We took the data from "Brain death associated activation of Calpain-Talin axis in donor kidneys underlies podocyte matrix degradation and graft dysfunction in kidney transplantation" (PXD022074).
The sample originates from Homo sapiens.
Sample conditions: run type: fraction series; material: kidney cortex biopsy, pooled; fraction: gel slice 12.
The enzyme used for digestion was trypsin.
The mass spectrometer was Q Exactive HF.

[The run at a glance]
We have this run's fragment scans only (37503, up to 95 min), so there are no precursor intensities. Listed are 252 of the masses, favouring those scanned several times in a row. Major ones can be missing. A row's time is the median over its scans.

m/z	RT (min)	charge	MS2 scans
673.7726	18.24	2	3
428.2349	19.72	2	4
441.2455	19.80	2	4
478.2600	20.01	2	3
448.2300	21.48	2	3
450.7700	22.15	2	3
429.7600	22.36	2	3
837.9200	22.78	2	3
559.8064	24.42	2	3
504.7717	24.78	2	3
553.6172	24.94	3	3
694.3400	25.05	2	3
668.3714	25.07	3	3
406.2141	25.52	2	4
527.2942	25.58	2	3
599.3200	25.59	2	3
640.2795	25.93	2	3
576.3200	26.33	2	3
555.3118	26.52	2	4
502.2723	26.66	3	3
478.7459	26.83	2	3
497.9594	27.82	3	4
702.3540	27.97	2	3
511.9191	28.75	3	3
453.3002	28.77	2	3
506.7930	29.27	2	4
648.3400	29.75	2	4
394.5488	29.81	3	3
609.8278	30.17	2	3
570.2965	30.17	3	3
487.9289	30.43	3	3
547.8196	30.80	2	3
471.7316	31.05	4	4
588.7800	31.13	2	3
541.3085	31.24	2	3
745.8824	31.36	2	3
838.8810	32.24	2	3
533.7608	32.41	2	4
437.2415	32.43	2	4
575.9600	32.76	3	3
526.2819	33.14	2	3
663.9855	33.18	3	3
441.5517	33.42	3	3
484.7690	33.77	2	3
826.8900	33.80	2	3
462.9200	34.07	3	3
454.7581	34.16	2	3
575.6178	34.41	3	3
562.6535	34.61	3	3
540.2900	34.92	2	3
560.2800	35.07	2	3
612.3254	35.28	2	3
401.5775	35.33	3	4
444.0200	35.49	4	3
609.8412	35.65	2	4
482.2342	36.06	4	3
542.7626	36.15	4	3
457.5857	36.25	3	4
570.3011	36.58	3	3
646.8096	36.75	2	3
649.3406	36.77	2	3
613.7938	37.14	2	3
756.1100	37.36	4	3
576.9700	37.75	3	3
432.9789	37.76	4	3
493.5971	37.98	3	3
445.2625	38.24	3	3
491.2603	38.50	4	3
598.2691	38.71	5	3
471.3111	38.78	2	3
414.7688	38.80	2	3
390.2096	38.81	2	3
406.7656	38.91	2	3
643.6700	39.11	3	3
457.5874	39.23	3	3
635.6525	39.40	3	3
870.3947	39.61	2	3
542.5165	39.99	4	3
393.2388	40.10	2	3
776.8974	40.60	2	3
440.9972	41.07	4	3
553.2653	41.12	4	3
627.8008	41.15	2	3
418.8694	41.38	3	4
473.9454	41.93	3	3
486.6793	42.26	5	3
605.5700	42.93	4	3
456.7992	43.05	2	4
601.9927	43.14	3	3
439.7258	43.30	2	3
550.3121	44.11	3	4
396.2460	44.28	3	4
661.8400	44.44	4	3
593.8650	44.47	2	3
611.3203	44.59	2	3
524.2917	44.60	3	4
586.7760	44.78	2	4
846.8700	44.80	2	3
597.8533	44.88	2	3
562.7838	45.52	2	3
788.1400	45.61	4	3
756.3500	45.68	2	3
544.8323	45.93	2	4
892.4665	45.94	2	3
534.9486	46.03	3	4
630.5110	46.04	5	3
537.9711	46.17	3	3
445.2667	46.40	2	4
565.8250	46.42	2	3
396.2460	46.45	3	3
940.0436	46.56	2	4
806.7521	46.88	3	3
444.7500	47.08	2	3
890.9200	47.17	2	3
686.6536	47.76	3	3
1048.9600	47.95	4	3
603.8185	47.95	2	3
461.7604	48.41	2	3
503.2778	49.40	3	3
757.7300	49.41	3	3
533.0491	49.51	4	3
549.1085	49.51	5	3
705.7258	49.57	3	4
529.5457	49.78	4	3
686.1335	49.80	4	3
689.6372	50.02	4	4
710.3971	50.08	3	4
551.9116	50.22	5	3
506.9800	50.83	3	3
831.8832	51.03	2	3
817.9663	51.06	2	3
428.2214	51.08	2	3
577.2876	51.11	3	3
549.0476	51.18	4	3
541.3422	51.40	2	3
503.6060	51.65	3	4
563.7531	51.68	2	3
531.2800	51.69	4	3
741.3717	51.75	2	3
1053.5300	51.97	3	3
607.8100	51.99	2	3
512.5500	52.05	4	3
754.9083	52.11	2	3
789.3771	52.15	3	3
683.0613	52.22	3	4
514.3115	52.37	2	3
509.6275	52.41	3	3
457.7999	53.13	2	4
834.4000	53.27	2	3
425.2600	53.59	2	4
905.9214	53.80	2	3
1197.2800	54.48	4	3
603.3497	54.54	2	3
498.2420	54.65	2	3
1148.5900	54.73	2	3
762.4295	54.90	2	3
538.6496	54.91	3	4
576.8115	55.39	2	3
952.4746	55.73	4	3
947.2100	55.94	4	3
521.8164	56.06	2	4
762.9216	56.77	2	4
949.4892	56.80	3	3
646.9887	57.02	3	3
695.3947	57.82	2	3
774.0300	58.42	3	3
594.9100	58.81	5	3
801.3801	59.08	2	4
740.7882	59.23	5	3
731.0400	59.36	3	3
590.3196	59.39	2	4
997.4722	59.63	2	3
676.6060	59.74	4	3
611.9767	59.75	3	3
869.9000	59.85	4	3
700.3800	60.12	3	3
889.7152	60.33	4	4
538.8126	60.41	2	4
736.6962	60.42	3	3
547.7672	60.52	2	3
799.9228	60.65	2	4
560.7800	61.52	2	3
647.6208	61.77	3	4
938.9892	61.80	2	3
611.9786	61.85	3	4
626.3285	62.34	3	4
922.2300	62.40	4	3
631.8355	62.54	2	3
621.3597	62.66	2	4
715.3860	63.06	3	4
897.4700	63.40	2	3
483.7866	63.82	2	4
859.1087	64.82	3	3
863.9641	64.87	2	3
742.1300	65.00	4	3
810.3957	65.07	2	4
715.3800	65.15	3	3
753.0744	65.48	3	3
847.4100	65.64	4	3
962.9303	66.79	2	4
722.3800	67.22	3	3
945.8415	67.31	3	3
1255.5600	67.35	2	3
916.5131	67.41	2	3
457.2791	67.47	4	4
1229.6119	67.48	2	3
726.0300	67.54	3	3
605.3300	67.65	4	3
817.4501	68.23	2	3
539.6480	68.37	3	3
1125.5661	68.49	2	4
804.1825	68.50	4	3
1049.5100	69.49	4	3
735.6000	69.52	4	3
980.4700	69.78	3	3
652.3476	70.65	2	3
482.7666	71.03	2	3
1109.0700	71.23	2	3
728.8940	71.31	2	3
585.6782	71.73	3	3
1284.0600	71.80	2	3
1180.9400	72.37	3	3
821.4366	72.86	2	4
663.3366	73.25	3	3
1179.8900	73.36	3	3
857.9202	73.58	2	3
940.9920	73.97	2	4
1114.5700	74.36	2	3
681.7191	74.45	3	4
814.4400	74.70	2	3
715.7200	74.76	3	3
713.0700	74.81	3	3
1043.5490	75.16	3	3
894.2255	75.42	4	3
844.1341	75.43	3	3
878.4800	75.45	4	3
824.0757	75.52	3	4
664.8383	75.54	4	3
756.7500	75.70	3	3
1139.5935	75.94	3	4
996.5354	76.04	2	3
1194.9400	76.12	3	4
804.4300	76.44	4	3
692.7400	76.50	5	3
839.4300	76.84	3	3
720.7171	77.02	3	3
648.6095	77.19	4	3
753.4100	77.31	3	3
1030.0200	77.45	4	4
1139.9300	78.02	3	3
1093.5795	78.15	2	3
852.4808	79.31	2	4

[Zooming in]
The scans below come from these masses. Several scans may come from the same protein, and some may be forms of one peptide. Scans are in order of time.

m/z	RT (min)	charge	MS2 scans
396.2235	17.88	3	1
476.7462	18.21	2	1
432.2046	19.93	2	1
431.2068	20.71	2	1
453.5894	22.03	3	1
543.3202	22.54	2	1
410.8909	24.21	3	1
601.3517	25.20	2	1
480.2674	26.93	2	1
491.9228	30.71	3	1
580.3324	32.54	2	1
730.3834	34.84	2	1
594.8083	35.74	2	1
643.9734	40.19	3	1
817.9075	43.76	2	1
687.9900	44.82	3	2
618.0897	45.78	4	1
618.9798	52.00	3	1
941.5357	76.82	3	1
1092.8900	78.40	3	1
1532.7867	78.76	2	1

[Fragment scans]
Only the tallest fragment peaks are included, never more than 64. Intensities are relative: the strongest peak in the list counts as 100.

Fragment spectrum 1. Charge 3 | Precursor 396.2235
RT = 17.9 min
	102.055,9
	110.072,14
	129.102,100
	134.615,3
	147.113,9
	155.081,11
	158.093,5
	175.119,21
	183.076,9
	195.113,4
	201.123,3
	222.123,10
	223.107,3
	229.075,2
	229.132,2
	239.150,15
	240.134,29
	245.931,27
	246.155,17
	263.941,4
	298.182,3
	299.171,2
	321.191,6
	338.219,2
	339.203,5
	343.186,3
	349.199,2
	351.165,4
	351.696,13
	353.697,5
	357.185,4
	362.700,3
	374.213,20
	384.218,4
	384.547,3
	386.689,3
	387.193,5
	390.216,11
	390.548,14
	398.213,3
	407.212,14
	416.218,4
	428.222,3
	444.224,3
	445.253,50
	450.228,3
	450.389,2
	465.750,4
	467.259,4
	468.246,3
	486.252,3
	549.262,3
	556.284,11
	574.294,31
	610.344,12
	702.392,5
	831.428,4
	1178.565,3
Peak assignments: y1+ +R = 175.119, y2+ +A = 246.155, y3+ +Q = 374.213, y4+ +A = 445.253, y5+ +E = 574.294, y6+ +K = 702.392, y6++ = 351.696, y7+ +E = 831.428, y7++ = 416.218, y8++ +V = 465.750, y1-NH3+ = 158.093, y2-NH3+ = 229.132, y3-NH3+ = 357.185, y4-NH3+ = 428.222, y5-H2O+ = 556.284, y6-NH3++ = 343.186, y7-H2O++ = 407.212, b2-H2O+ = 239.150, b2-NH3+ = 240.134, b3-H2O+ = 338.219, b3-NH3+ = 339.203, b4-H2O+ = 467.259, b4-NH3+ = 468.246, b5-H2O++ = 298.182, b6-H2O++ = 362.700, prec-H2O+++ = 390.216, prec-NH3+++ = 390.548, VEKE internal = 486.252, imm. E = 102.055
Peptide: QKVEKEAQAR (confidence 99%)
Protein: Plasmalemma vesicle-associated protein (PLVAP, Q9BX97)

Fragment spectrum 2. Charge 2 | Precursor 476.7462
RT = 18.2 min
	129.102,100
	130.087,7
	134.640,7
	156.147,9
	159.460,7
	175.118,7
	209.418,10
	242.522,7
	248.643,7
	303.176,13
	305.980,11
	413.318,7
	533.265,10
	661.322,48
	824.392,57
Peak assignments: y1+ +R = 175.118, y2+ +Q = 303.176, y4+ +TE = 533.265, y5+ +Q = 661.322, y6+ +Y = 824.392
Peptide: KYQTEQR (confidence 99%)
Protein: BAR/IMD domain-containing adapter protein 2 (BAIAP2, Q9UQB8)

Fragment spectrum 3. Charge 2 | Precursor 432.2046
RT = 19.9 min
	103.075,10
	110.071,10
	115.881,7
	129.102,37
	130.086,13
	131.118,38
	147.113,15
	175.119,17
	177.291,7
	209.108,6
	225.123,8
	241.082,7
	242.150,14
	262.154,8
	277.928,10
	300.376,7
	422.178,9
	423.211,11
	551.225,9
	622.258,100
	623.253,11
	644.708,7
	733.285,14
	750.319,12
Peak assignments: y1+ +R = 175.119, y2+ +S = 262.154, y3+ +C(cam) = 422.178, y4+ +E = 551.225, y5+ +A = 622.258, y6+ +Q = 750.319, b2+ +LQ = 242.150, y6-NH3+ = 733.285, b2-NH3+ = 225.123
Peptide: LQAEC(cam)SR (confidence 99%)
Protein: Plasmalemma vesicle-associated protein (PLVAP, Q9BX97)

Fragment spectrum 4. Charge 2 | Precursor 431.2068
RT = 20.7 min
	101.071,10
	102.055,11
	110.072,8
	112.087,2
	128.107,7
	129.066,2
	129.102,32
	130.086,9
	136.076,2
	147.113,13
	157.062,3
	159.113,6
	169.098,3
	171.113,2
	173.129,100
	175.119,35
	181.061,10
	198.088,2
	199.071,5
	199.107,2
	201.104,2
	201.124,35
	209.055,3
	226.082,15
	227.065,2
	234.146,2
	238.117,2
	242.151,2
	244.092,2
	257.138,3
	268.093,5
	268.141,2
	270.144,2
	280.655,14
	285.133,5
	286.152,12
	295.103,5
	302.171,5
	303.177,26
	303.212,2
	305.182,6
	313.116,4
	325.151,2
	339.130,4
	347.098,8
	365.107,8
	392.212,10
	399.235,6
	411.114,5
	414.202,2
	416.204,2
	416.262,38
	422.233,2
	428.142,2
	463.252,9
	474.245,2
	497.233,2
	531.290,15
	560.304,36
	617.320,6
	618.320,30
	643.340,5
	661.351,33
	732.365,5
Peak assignments: y1+ +R = 175.119, y2+ +Q = 303.177, y3+ +L = 416.262, y4+ +D = 531.290, y5+ +S = 618.320, y6+ +N = 732.365, b2+ +EN = 244.092, y2-NH3+ = 286.152, y3-NH3+ = 399.235, b2-H2O+ = 226.082, b2-NH3+ = 227.065, b3-H2O+ = 313.116, b4-H2O+ = 428.142, a1+ = 102.055, imm. Q = 101.071, imm. R-NH3 = 112.087
Peptide: ENSDLQR (confidence 99%)
Protein: Plasmalemma vesicle-associated protein (PLVAP, Q9BX97)
Looks chimeric with: TVTPASSAK [z=2] - y1+ = 147.113, b2+ = 201.124, b3+ = 302.171, y3+ = 305.182, y4+ = 392.212, y5+ = 463.252, y6+ = 560.304, y7+ = 661.351

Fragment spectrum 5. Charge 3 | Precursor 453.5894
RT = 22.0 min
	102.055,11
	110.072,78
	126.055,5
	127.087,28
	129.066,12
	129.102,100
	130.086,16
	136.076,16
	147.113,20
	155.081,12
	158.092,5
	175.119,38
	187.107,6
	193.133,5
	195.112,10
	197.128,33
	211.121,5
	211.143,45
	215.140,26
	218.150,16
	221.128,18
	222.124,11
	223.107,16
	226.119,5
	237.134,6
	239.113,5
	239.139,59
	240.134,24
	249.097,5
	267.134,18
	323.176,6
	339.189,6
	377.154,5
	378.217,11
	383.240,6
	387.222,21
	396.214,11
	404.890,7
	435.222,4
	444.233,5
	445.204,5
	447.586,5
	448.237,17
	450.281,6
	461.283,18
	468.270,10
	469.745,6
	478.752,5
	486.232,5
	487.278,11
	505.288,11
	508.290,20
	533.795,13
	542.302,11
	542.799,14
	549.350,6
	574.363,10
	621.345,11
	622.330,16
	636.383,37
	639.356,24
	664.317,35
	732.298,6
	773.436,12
Peak assignments: y1+ +K = 147.113, y3+ +FR = 450.281, y4+ +V = 549.350, y5+ +S = 636.383, y6+ +H = 773.436, y6++ = 387.222, y8++ +TV = 487.278, y1-H2O+ = 129.102, y1-NH3+ = 130.086, y6-H2O++ = 378.217, y9-H2O++ = 542.302, y9-NH3++ = 542.799, b2-H2O+ = 240.134, a1+ = 102.055, prec-H2O+++ = 447.586, imm. H = 110.072
Peptide: EKQTVHSVFRK (confidence 99%)
Protein: ATP-binding cassette sub-family D member 3 (ABCD3, P28288)

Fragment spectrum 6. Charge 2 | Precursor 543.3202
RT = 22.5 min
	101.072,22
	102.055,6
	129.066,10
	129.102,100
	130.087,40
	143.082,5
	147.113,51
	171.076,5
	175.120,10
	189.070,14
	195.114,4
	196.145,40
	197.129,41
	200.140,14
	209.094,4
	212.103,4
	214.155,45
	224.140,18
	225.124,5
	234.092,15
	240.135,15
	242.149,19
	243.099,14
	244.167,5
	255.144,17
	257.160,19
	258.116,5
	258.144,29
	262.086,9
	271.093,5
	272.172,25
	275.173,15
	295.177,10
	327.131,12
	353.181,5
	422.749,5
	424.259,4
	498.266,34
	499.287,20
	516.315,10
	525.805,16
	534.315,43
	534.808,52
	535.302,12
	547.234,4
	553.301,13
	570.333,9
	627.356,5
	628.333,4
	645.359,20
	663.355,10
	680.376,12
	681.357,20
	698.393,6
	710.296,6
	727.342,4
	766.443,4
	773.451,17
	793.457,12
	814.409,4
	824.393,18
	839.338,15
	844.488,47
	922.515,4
Peak assignments: y1+ +K = 147.113, y2+ +Q = 275.173, y4+ +QL = 516.315, y5+ +E = 645.359, y6+ +K = 773.451, y7+ +A = 844.488, y7++ = 422.749, b2+ +QL = 242.149, b5+ +AKE = 570.333, b6+ +Q = 698.393, y1-H2O+ = 129.102, y1-NH3+ = 130.087, y2-H2O+ = 257.160, y2-NH3+ = 258.144, y4-NH3+ = 499.287, y5-H2O+ = 627.356, y5-NH3+ = 628.333, b2-H2O+ = 224.140, b2-NH3+ = 225.124, b3-H2O+ = 295.177, b4-NH3+ = 424.259, b5-NH3+ = 553.301, b6-H2O+ = 680.376, b6-NH3+ = 681.357, b7-H2O+ = 793.457, b8-NH3+ = 922.515, a1+ = 101.072, a2+ = 214.155, prec-H2O++ = 534.315, prec-NH3++ = 534.808, AK internal = 200.140, imm. E = 102.055
Peptide: QLAKEQLQK (confidence 99%)
Protein: Plasmalemma vesicle-associated protein (PLVAP, Q9BX97)

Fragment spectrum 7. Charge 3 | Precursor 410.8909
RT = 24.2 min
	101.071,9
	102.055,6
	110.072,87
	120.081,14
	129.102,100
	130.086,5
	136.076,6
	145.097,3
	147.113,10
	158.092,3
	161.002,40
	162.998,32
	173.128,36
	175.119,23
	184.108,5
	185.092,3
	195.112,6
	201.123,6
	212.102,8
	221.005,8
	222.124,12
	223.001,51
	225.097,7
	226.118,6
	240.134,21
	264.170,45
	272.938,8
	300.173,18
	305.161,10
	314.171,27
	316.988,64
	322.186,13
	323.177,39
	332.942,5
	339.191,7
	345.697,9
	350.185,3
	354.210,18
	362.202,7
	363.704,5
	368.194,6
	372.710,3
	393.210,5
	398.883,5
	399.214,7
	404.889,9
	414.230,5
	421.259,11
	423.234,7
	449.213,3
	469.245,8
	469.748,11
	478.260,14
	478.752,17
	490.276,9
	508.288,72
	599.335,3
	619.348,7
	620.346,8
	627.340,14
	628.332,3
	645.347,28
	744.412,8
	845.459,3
Against scan 5, this peptide measures about 128.10 Da lighter. Shifted by that mass, divided by the ion's charge: that scan's y3+ to 322.186 (y2+ here), y4+ to 421.259 (y3+ here), y5+ to 508.288 (y4+ here), y6+ to 645.347 (y5+ here), y6++ to 323.177 (y5++ here).
Peak assignments: y1+ +R = 175.119, y2+ +F = 322.186, y3+ +V = 421.259, y4+ +S = 508.288, y5+ +H = 645.347, y5++ = 323.177, y6+ +V = 744.412, y6++ = 372.710, y7+ +T = 845.459, y7++ = 423.234, y1-NH3+ = 158.092, y2-NH3+ = 305.161, y4-H2O+ = 490.276, y5-H2O+ = 627.340, y5-H2O++ = 314.171, y6-H2O++ = 363.704, y7-H2O++ = 414.230, y8-H2O++ = 478.260, y8-NH3++ = 478.752, b2-H2O+ = 240.134, b3-H2O+ = 368.194, b3-NH3++ = 185.092, b4-H2O+ = 469.245, a1+ = 102.055, prec-H2O+++ = 404.889, TV-CO internal = 173.128, TV internal = 201.123, HS internal = 225.097, imm. Q = 101.071, imm. H = 110.072, imm. F = 120.081
Peptide: EKQTVHSVFR (confidence 99%)
Protein: ATP-binding cassette sub-family D member 3 (ABCD3, P28288)

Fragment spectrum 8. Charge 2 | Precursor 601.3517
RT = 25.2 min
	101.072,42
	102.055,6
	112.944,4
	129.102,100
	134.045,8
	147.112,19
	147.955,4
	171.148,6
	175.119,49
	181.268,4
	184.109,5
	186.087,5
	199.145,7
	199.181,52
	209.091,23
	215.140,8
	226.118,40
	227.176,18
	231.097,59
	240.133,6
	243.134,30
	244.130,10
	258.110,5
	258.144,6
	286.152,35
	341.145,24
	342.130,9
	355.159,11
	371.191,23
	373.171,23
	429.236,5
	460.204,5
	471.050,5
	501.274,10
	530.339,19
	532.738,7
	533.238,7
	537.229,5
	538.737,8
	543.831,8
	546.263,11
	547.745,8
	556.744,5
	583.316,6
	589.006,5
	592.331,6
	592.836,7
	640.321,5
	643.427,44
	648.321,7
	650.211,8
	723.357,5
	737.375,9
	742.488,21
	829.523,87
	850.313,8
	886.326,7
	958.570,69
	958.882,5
Peak assignments: y1+ +R = 175.119, y4+ +LNK = 530.339, y5+ +L = 643.427, y6+ +V = 742.488, y7+ +S = 829.523, y8+ +E = 958.570, y9++ +K = 543.831, b2+ +DK = 244.130, b3+ +E = 373.171, b4+ +S = 460.204, b2-H2O+ = 226.118, b3-H2O+ = 355.159, prec-NH3++ = 592.836, ESVL internal = 429.236, imm. E = 102.055
Peptide: DKESVLLNKR (confidence 99%)
Protein: Plasmalemma vesicle-associated protein (PLVAP, Q9BX97)

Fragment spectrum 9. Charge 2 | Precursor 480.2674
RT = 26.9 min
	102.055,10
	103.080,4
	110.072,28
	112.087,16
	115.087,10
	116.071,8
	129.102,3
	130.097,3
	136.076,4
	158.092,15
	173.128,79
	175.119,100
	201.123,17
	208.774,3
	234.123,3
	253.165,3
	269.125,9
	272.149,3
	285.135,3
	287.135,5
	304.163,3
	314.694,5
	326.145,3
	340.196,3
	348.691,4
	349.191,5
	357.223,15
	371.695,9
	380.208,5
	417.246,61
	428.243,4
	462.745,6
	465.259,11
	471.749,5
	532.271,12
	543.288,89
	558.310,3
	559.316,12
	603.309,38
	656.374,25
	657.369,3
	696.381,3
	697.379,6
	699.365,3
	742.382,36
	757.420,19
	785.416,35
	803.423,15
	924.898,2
Peak assignments: y1+ +R = 175.119, y2+ +E = 304.163, y3+ +I = 417.246, y4+ +D = 532.271, y5+ +A = 603.309, y6++ +R = 380.208, b2+ +SL = 201.123, b3+ +R = 357.223, b5+ +AD = 543.288, b5++ = 272.149, b6+ +I = 656.374, b7+ +E = 785.416, y1-NH3+ = 158.092, y2-NH3+ = 287.135, y6-NH3+ = 742.382, y6-NH3++ = 371.695, y7-NH3++ = 428.243, b3-NH3+ = 340.196, a2+ = 173.128, a7+ = 757.420, prec-NH3++ = 471.749, imm. E = 102.055, imm. R-NH3 = 112.087
Peptide: SLRADIER (confidence 99%)
Protein: Plasmalemma vesicle-associated protein (PLVAP, Q9BX97)

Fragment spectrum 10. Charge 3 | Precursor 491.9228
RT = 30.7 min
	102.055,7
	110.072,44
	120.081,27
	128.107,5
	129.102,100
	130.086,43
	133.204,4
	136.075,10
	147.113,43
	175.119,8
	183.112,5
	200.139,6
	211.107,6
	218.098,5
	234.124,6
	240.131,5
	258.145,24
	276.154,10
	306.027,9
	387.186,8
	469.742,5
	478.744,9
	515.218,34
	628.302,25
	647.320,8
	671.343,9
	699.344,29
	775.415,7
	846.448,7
Peak assignments: y1+ +K = 147.113, y2+ +E = 276.154, y5+ +ELE = 647.320, y6+ +K = 775.415, y7+ +A = 846.448, b4+ = 515.218, b5+ +L = 628.302, b6+ +A = 699.344, b8++ +KE = 478.744, y1-H2O+ = 129.102, y1-NH3+ = 130.086, y2-H2O+ = 258.145, y3-H2O+ = 387.186, b8-H2O++ = 469.742, a1+ = 102.055, a6+ = 671.343, AK internal = 200.139
Peptide: ERDNLAKELEEK (confidence 99%)
Protein: Plasmalemma vesicle-associated protein (PLVAP, Q9BX97)

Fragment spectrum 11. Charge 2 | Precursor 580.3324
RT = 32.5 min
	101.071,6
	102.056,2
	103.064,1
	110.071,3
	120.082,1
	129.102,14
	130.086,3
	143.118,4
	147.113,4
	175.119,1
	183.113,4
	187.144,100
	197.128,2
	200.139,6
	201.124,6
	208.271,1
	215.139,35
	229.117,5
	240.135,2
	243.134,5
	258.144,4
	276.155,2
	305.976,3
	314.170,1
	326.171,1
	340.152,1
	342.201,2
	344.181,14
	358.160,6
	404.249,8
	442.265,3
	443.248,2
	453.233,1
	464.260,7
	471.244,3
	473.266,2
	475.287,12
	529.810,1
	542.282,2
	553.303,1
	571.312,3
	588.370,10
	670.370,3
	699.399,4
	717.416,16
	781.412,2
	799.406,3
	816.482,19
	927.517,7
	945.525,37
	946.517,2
Peak assignments: y1+ +K = 147.113, y2+ +E = 276.155, y3+ +K = 404.249, y4+ +A = 475.287, y5+ +I = 588.370, y6+ +E = 717.416, y7+ +V = 816.482, y8+ +E = 945.525, y8++ = 473.266, y9++ +L = 529.810, b2+ +TL = 215.139, b3+ +E = 344.181, b4+ +V = 443.248, y1-H2O+ = 129.102, y1-NH3+ = 130.086, y2-H2O+ = 258.144, y6-H2O+ = 699.399, y8-H2O+ = 927.517, y8-H2O++ = 464.260, b2-H2O+ = 197.128, b3-H2O+ = 326.171, a2+ = 187.144, AK internal = 200.139, EV-CO internal = 201.124, EV internal = 229.117, LE internal = 243.134, EIA internal = 314.170, EVE-H2O internal = 340.152, LEV internal = 342.201, EVE internal = 358.160, EIAK internal = 442.265, LEVE internal = 471.244, imm. E = 102.056
Peptide: TLEVEIAKEK (confidence 99%)
Protein: Plasmalemma vesicle-associated protein (PLVAP, Q9BX97)

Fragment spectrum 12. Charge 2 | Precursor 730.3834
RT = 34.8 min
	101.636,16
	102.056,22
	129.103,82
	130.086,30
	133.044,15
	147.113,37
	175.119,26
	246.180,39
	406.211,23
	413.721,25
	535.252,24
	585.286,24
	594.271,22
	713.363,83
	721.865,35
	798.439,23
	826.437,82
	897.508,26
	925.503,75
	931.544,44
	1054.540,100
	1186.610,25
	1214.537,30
Peak assignments: y1+ +K = 147.113, y2+ +V = 246.180, y3+ +C(cam) = 406.211, y4+ +E = 535.252, b6+ = 713.363, b7+ +L = 826.437, b7++ = 413.721, b8+ +V = 925.503, b9+ +E = 1054.540, y1-H2O+ = 129.103, y1-NH3+ = 130.086, a7+ = 798.439, a8+ = 897.508, prec-NH3++ = 721.865, imm. E = 102.056, imm. C(cam) = 133.044
Peptide: RVAEEQLVEC(cam)VK (confidence 99%)
Protein: Plasmalemma vesicle-associated protein (PLVAP, Q9BX97)

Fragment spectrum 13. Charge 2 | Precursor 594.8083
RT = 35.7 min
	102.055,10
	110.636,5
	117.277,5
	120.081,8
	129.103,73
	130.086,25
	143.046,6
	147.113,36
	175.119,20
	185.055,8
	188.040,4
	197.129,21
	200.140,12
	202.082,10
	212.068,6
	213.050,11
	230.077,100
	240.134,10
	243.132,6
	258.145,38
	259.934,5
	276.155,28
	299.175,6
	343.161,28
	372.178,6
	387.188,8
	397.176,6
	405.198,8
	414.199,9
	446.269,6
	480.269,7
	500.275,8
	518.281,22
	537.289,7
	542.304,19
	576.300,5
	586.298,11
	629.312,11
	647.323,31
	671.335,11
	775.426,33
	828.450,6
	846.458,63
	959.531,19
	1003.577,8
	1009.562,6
Relative to scan 10, this peptide measures about 285.14 Da lighter. Recurring here: scan 10's y1+, y2+, y5+, y6+ and y7+. Shifted by that mass: that scan's b4+ to 230.077 (b2+ here), b5+ to 343.161 (b3+ here), b6+ to 414.199 (b4+ here).
Peak assignments: y1+ +K = 147.113, y2+ +E = 276.155, y3+ +E = 405.198, y4+ +L = 518.281, y5+ +E = 647.323, y6+ +K = 775.426, y7+ +A = 846.458, y8+ +L = 959.531, y8++ = 480.269, y9++ +N = 537.289, b2+ +DN = 230.077, b3+ +L = 343.161, b4+ +A = 414.199, b6+ +KE = 671.335, y1-H2O+ = 129.103, y1-NH3+ = 130.086, y2-H2O+ = 258.145, y3-H2O+ = 387.188, y4-H2O+ = 500.275, y5-H2O+ = 629.312, y7-H2O+ = 828.450, b2-H2O+ = 212.068, b2-NH3+ = 213.050, b4-NH3+ = 397.176, a2+ = 202.082, prec-NH3++ = 586.298, AK internal = 200.140, EL internal = 243.132, ELE internal = 372.178, imm. E = 102.055
Peptide: DNLAKELEEK (confidence 99%)
Protein: Plasmalemma vesicle-associated protein (PLVAP, Q9BX97)

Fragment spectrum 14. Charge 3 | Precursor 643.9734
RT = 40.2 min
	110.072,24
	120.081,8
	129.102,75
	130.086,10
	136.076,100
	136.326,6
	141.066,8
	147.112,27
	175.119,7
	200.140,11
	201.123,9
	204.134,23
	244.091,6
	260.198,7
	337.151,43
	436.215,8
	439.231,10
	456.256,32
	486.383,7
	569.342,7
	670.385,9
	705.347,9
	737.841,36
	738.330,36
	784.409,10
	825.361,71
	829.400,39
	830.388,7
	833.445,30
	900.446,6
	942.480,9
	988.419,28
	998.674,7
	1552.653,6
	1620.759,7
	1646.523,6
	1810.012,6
Peak assignments: y1+ +K = 147.112, y2+ +L = 260.198, y6+ = 738.330, y7+ +S = 825.361, y8+ +Y = 988.419, y15++ = 830.388, b2+ +AK = 200.140, b9+ = 829.400, b10+ +I = 942.480, y1-H2O+ = 129.102, y1-NH3+ = 130.086, b15-NH3+ = 1552.653, SL internal = 201.123, N(deam)GA internal = 244.091, imm. Y = 136.076
Peptide: AKASLN(deam)GADIYSGC(cam)C(cam)TLK (confidence 80%); else other (confidence 20%)
Protein: Heterogeneous nuclear ribonucleoprotein L (HNRNPL, P14866), if the peptide is right

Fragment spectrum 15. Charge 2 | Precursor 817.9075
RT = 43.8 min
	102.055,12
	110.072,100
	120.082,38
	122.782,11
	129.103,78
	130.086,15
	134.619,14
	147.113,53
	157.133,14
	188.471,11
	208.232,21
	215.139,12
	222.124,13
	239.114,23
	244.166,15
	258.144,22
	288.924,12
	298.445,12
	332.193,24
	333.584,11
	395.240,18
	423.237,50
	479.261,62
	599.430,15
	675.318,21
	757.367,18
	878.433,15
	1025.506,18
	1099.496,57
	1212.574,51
Peak assignments: y1+ +K = 147.113, y3+ +GQ = 332.193, y4+ +F = 479.261, y6+ +FM = 757.367, y9+ +NNN = 1099.496, y10+ +L = 1212.574, y11++ +H = 675.318, b4+ = 423.237, b8+ = 878.433, b9+ +F = 1025.506, y1-H2O+ = 129.103, y1-NH3+ = 130.086, y2-NH3+ = 258.144, a2+ = 157.133, a4+ = 395.240, IT internal = 215.139, TH internal = 239.114, imm. H = 110.072, imm. F = 120.082
Peptide: AITHLNNNFMFGQK (confidence 99%)
Protein: Heterogeneous nuclear ribonucleoprotein L (HNRNPL, P14866)

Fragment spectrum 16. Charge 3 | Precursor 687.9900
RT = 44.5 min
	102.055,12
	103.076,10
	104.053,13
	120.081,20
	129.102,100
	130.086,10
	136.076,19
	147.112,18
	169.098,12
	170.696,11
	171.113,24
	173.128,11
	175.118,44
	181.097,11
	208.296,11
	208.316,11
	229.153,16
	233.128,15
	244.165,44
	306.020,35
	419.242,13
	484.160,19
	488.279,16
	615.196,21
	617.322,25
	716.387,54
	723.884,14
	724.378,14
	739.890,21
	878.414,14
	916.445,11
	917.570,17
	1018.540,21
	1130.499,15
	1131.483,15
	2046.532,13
Peak assignments: y1+ +R = 175.118, y4+ +ELA = 488.279, y5+ +E = 617.322, y6+ +V = 716.387, y9+ +SSK = 1018.540, y13++ = 723.884, b4+ = 484.160, b5+ +M = 615.196, imm. E = 102.055, imm. M = 104.053
Peptide: AC(cam)DHMPSLMSSKVEELAR isolated at M+1 (confidence 90%)
Protein: Plasmalemma vesicle-associated protein (PLVAP, Q9BX97)

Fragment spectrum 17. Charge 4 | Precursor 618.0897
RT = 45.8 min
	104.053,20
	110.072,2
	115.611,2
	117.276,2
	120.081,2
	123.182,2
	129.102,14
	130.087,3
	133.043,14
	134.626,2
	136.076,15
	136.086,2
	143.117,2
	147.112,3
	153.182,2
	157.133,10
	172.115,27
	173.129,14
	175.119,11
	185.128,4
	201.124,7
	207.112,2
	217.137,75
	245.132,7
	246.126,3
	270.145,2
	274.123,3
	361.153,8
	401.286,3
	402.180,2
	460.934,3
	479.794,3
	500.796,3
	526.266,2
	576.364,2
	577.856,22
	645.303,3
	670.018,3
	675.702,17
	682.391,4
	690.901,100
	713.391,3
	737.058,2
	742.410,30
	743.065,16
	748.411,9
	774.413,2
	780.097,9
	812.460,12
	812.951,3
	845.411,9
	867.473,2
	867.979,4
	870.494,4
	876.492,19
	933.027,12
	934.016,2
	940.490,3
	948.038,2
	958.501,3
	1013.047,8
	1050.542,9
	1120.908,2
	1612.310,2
Peak assignments: y1+ +R = 175.119, y3+ +LL = 401.286, y8+ = 870.494, y10++ +KR = 577.856, y12++ +PE = 690.901, y12+++ = 460.934, y13++ +D = 748.411, y14++ +K = 812.460, y15++ +Q = 876.492, y16++ +L = 933.027, y17++ +C(cam) = 1013.047, y17+++ = 675.702, y18+++ +L = 713.391, y19+++ +S = 742.410, y20+++ +I = 780.097, b2+ +MI = 245.132, y12-NH3++ = 682.391, y15-H2O++ = 867.473, y15-NH3++ = 867.979, a2+ = 217.137, IS-CO internal = 173.129, IS internal = 201.124, LC(cam)-CO internal = 246.126, PTA internal = 270.145, LC(cam) internal = 274.123, SLC(cam) internal = 361.153, C(cam)LQ internal = 402.180, imm. M = 104.053, imm. C(cam) = 133.043
Peptide: MISLC(cam)LQKDPEKRPTAAELLR (confidence 99%)
Protein: Serine/threonine-protein kinase OSR1 (OXSR1, O95747)

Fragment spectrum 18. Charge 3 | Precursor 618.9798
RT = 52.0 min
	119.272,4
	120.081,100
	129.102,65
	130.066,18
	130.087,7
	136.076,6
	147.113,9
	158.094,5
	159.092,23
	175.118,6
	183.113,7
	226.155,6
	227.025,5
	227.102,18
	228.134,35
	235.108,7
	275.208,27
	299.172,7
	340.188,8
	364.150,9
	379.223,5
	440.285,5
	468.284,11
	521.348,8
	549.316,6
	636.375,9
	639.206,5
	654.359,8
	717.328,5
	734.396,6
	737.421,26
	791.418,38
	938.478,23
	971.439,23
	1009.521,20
Peak assignments: y1+ +K = 147.113, y2+ +K = 275.208, y4+ +FV = 521.348, y5+ +D = 636.375, y6+ +T = 737.421, b2+ +KP = 226.155, b4+ +EL = 468.284, b5+ +W = 654.359, b8+ +SDD = 971.439, y1-H2O+ = 129.102, y1-NH3+ = 130.087, a4+ = 440.285, PE internal = 227.102, PEL internal = 340.188, DFT internal = 364.150, imm. F = 120.081, imm. W = 159.092
Peptide: KPELWSDDFTDFVKK (confidence 99%)
Protein: Serine/threonine-protein kinase 3 (STK3, Q13188)

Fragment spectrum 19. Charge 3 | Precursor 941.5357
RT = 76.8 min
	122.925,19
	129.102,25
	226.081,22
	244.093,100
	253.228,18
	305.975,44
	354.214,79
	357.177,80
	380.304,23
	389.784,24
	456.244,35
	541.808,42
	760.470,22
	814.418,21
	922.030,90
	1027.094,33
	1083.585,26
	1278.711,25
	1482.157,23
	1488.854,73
Peak assignments: y10++ = 541.808, y12+ +PV = 1278.711, y14+ +PL = 1488.854, b2+ +(ac)-SN = 244.093, b3+ +L = 357.177, b4+ +V = 456.244, b2-H2O+ = 226.081, PGAK internal = 354.214
Peptide: (ac)-SNLVISDPIPGAKPLPVPPELAPFVGR (confidence 40%); else other (confidence 60%)
Protein: BAR/IMD domain-containing adapter protein 2 (BAIAP2, Q9UQB8), if the peptide is right

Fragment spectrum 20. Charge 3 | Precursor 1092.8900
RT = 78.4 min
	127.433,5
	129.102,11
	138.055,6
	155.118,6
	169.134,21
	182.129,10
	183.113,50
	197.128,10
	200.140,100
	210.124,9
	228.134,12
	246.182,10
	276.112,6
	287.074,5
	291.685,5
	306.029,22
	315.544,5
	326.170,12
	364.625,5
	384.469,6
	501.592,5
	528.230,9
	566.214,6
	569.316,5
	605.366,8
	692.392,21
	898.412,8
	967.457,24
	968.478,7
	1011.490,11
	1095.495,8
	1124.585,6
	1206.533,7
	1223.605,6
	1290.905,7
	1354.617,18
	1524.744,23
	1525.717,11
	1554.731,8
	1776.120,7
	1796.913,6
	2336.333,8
Peak assignments: y2+ +VK = 246.182, y5+ +PYV = 605.366, y6+ +S = 692.392, y8+ +C(cam)D = 967.457, y11+ +MQQ = 1354.617, y13+ +SI = 1554.731, b2+ +QV = 228.134, y1-H2O+ = 129.102, b2-H2O+ = 210.124, a2+ = 200.140, VP-CO internal = 169.134, VP internal = 197.128, PVE internal = 326.170, PVESD internal = 528.230
Peptide: QVPVESDLQEIIKEISIMQQC(cam)DSPYVVK isolated at M+1 (confidence 85%); else other (confidence 15%)
Protein: Serine/threonine-protein kinase 3 (STK3, Q13188)

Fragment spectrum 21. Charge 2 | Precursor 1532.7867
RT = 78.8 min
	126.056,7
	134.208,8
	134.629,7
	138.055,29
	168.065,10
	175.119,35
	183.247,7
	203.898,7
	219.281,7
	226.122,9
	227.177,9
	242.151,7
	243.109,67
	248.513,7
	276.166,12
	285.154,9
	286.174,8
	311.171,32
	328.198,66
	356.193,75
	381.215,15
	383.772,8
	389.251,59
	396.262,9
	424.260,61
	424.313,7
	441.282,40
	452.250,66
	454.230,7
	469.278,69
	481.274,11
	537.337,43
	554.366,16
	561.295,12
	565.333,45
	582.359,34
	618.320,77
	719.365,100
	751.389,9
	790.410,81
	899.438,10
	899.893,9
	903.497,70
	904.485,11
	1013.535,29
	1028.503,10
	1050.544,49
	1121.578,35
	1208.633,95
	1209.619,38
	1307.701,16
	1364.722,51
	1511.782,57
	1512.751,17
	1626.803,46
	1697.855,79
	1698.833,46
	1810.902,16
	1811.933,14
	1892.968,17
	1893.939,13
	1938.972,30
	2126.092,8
Peak assignments: y1+ +R = 175.119, y2+ +T = 276.166, y3+ +I = 389.251, y5+ +GD = 561.295, y6+ +G = 618.320, y7+ +T = 719.365, y8+ +A = 790.410, y9+ +L = 903.497, y10+ +F = 1050.544, y11+ +A = 1121.578, y12+ +S = 1208.633, y13+ +V = 1307.701, y14+ +G = 1364.722, y15+ +F = 1511.782, y16+ +D = 1626.803, y17+ +A = 1697.855, y18+ +I = 1810.902, y19+ +Q = 1938.972, b3+ +AGN = 243.109, b4+ +I = 356.193, b5+ +L = 469.278, b6+ +L = 582.359, b5-NH3+ = 452.250, b6-NH3+ = 565.333, b8-NH3+ = 751.389, a4+ = 328.198, a5+ = 441.282, a6+ = 554.366, IL internal = 227.177, QI internal = 242.151, GNI internal = 285.154, LAT internal = 286.174
Peptide: AGNILLGEDGSVQIADFGVSAFLATGGDITR (confidence 99%)
Protein: Serine/threonine-protein kinase OSR1 (OXSR1, O95747)

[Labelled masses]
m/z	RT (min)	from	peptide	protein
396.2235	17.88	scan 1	QKVEKEAQAR	PLVAP
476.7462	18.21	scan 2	KYQTEQR	BAIAP2
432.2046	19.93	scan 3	LQAEC(cam)SR	PLVAP
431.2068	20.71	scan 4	ENSDLQR	PLVAP
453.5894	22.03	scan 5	EKQTVHSVFRK	ABCD3
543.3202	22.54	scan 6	QLAKEQLQK	PLVAP
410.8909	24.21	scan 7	EKQTVHSVFR	ABCD3
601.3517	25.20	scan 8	DKESVLLNKR	PLVAP
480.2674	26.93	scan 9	SLRADIER	PLVAP
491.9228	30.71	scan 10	ERDNLAKELEEK	PLVAP
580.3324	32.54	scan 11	TLEVEIAKEK	PLVAP
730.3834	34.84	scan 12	RVAEEQLVEC(cam)VK	PLVAP
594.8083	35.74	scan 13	DNLAKELEEK	PLVAP
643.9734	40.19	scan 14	AKASLN(deam)GADIYSGC(cam)C(cam)TLK (uncertain)	HNRNPL, if the peptide is right
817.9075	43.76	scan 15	AITHLNNNFMFGQK	HNRNPL
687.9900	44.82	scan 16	AC(cam)DHMPSLMSSKVEELAR isolated at M+1	PLVAP
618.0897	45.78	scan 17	MISLC(cam)LQKDPEKRPTAAELLR	OXSR1
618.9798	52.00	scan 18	KPELWSDDFTDFVKK	STK3
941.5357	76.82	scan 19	(ac)-SNLVISDPIPGAKPLPVPPELAPFVGR (only a guess)	BAIAP2, if the peptide is right
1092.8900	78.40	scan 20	QVPVESDLQEIIKEISIMQQC(cam)DSPYVVK isolated at M+1	STK3
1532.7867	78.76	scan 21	AGNILLGEDGSVQIADFGVSAFLATGGDITR	OXSR1

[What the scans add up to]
- Scans 1, 3, 4, 6, 8, 9, 10, 11, 12, 13 and 16: 11 peptides of Plasmalemma vesicle-associated protein (PLVAP, Q9BX97). These scans cover residues 167-176, 182-202, 212-220, 271-296, 300-306, 323-332, 336-342 and 357-368 of its 442 residues.
- Scans 5 and 7: 2 peptides of ATP-binding cassette sub-family D member 3 (ABCD3, P28288). These scans cover residues 288-298 of its 659 residues.
- Scans 17 and 21: 2 peptides of Serine/threonine-protein kinase OSR1 (OXSR1, O95747). These scans cover residues 149-179 and 267-287 of its 527 residues.
- Scans 18 and 20: 2 peptides of Serine/threonine-protein kinase 3 (STK3, Q13188). These scans cover residues 57-84 and 243-257 of its 491 residues.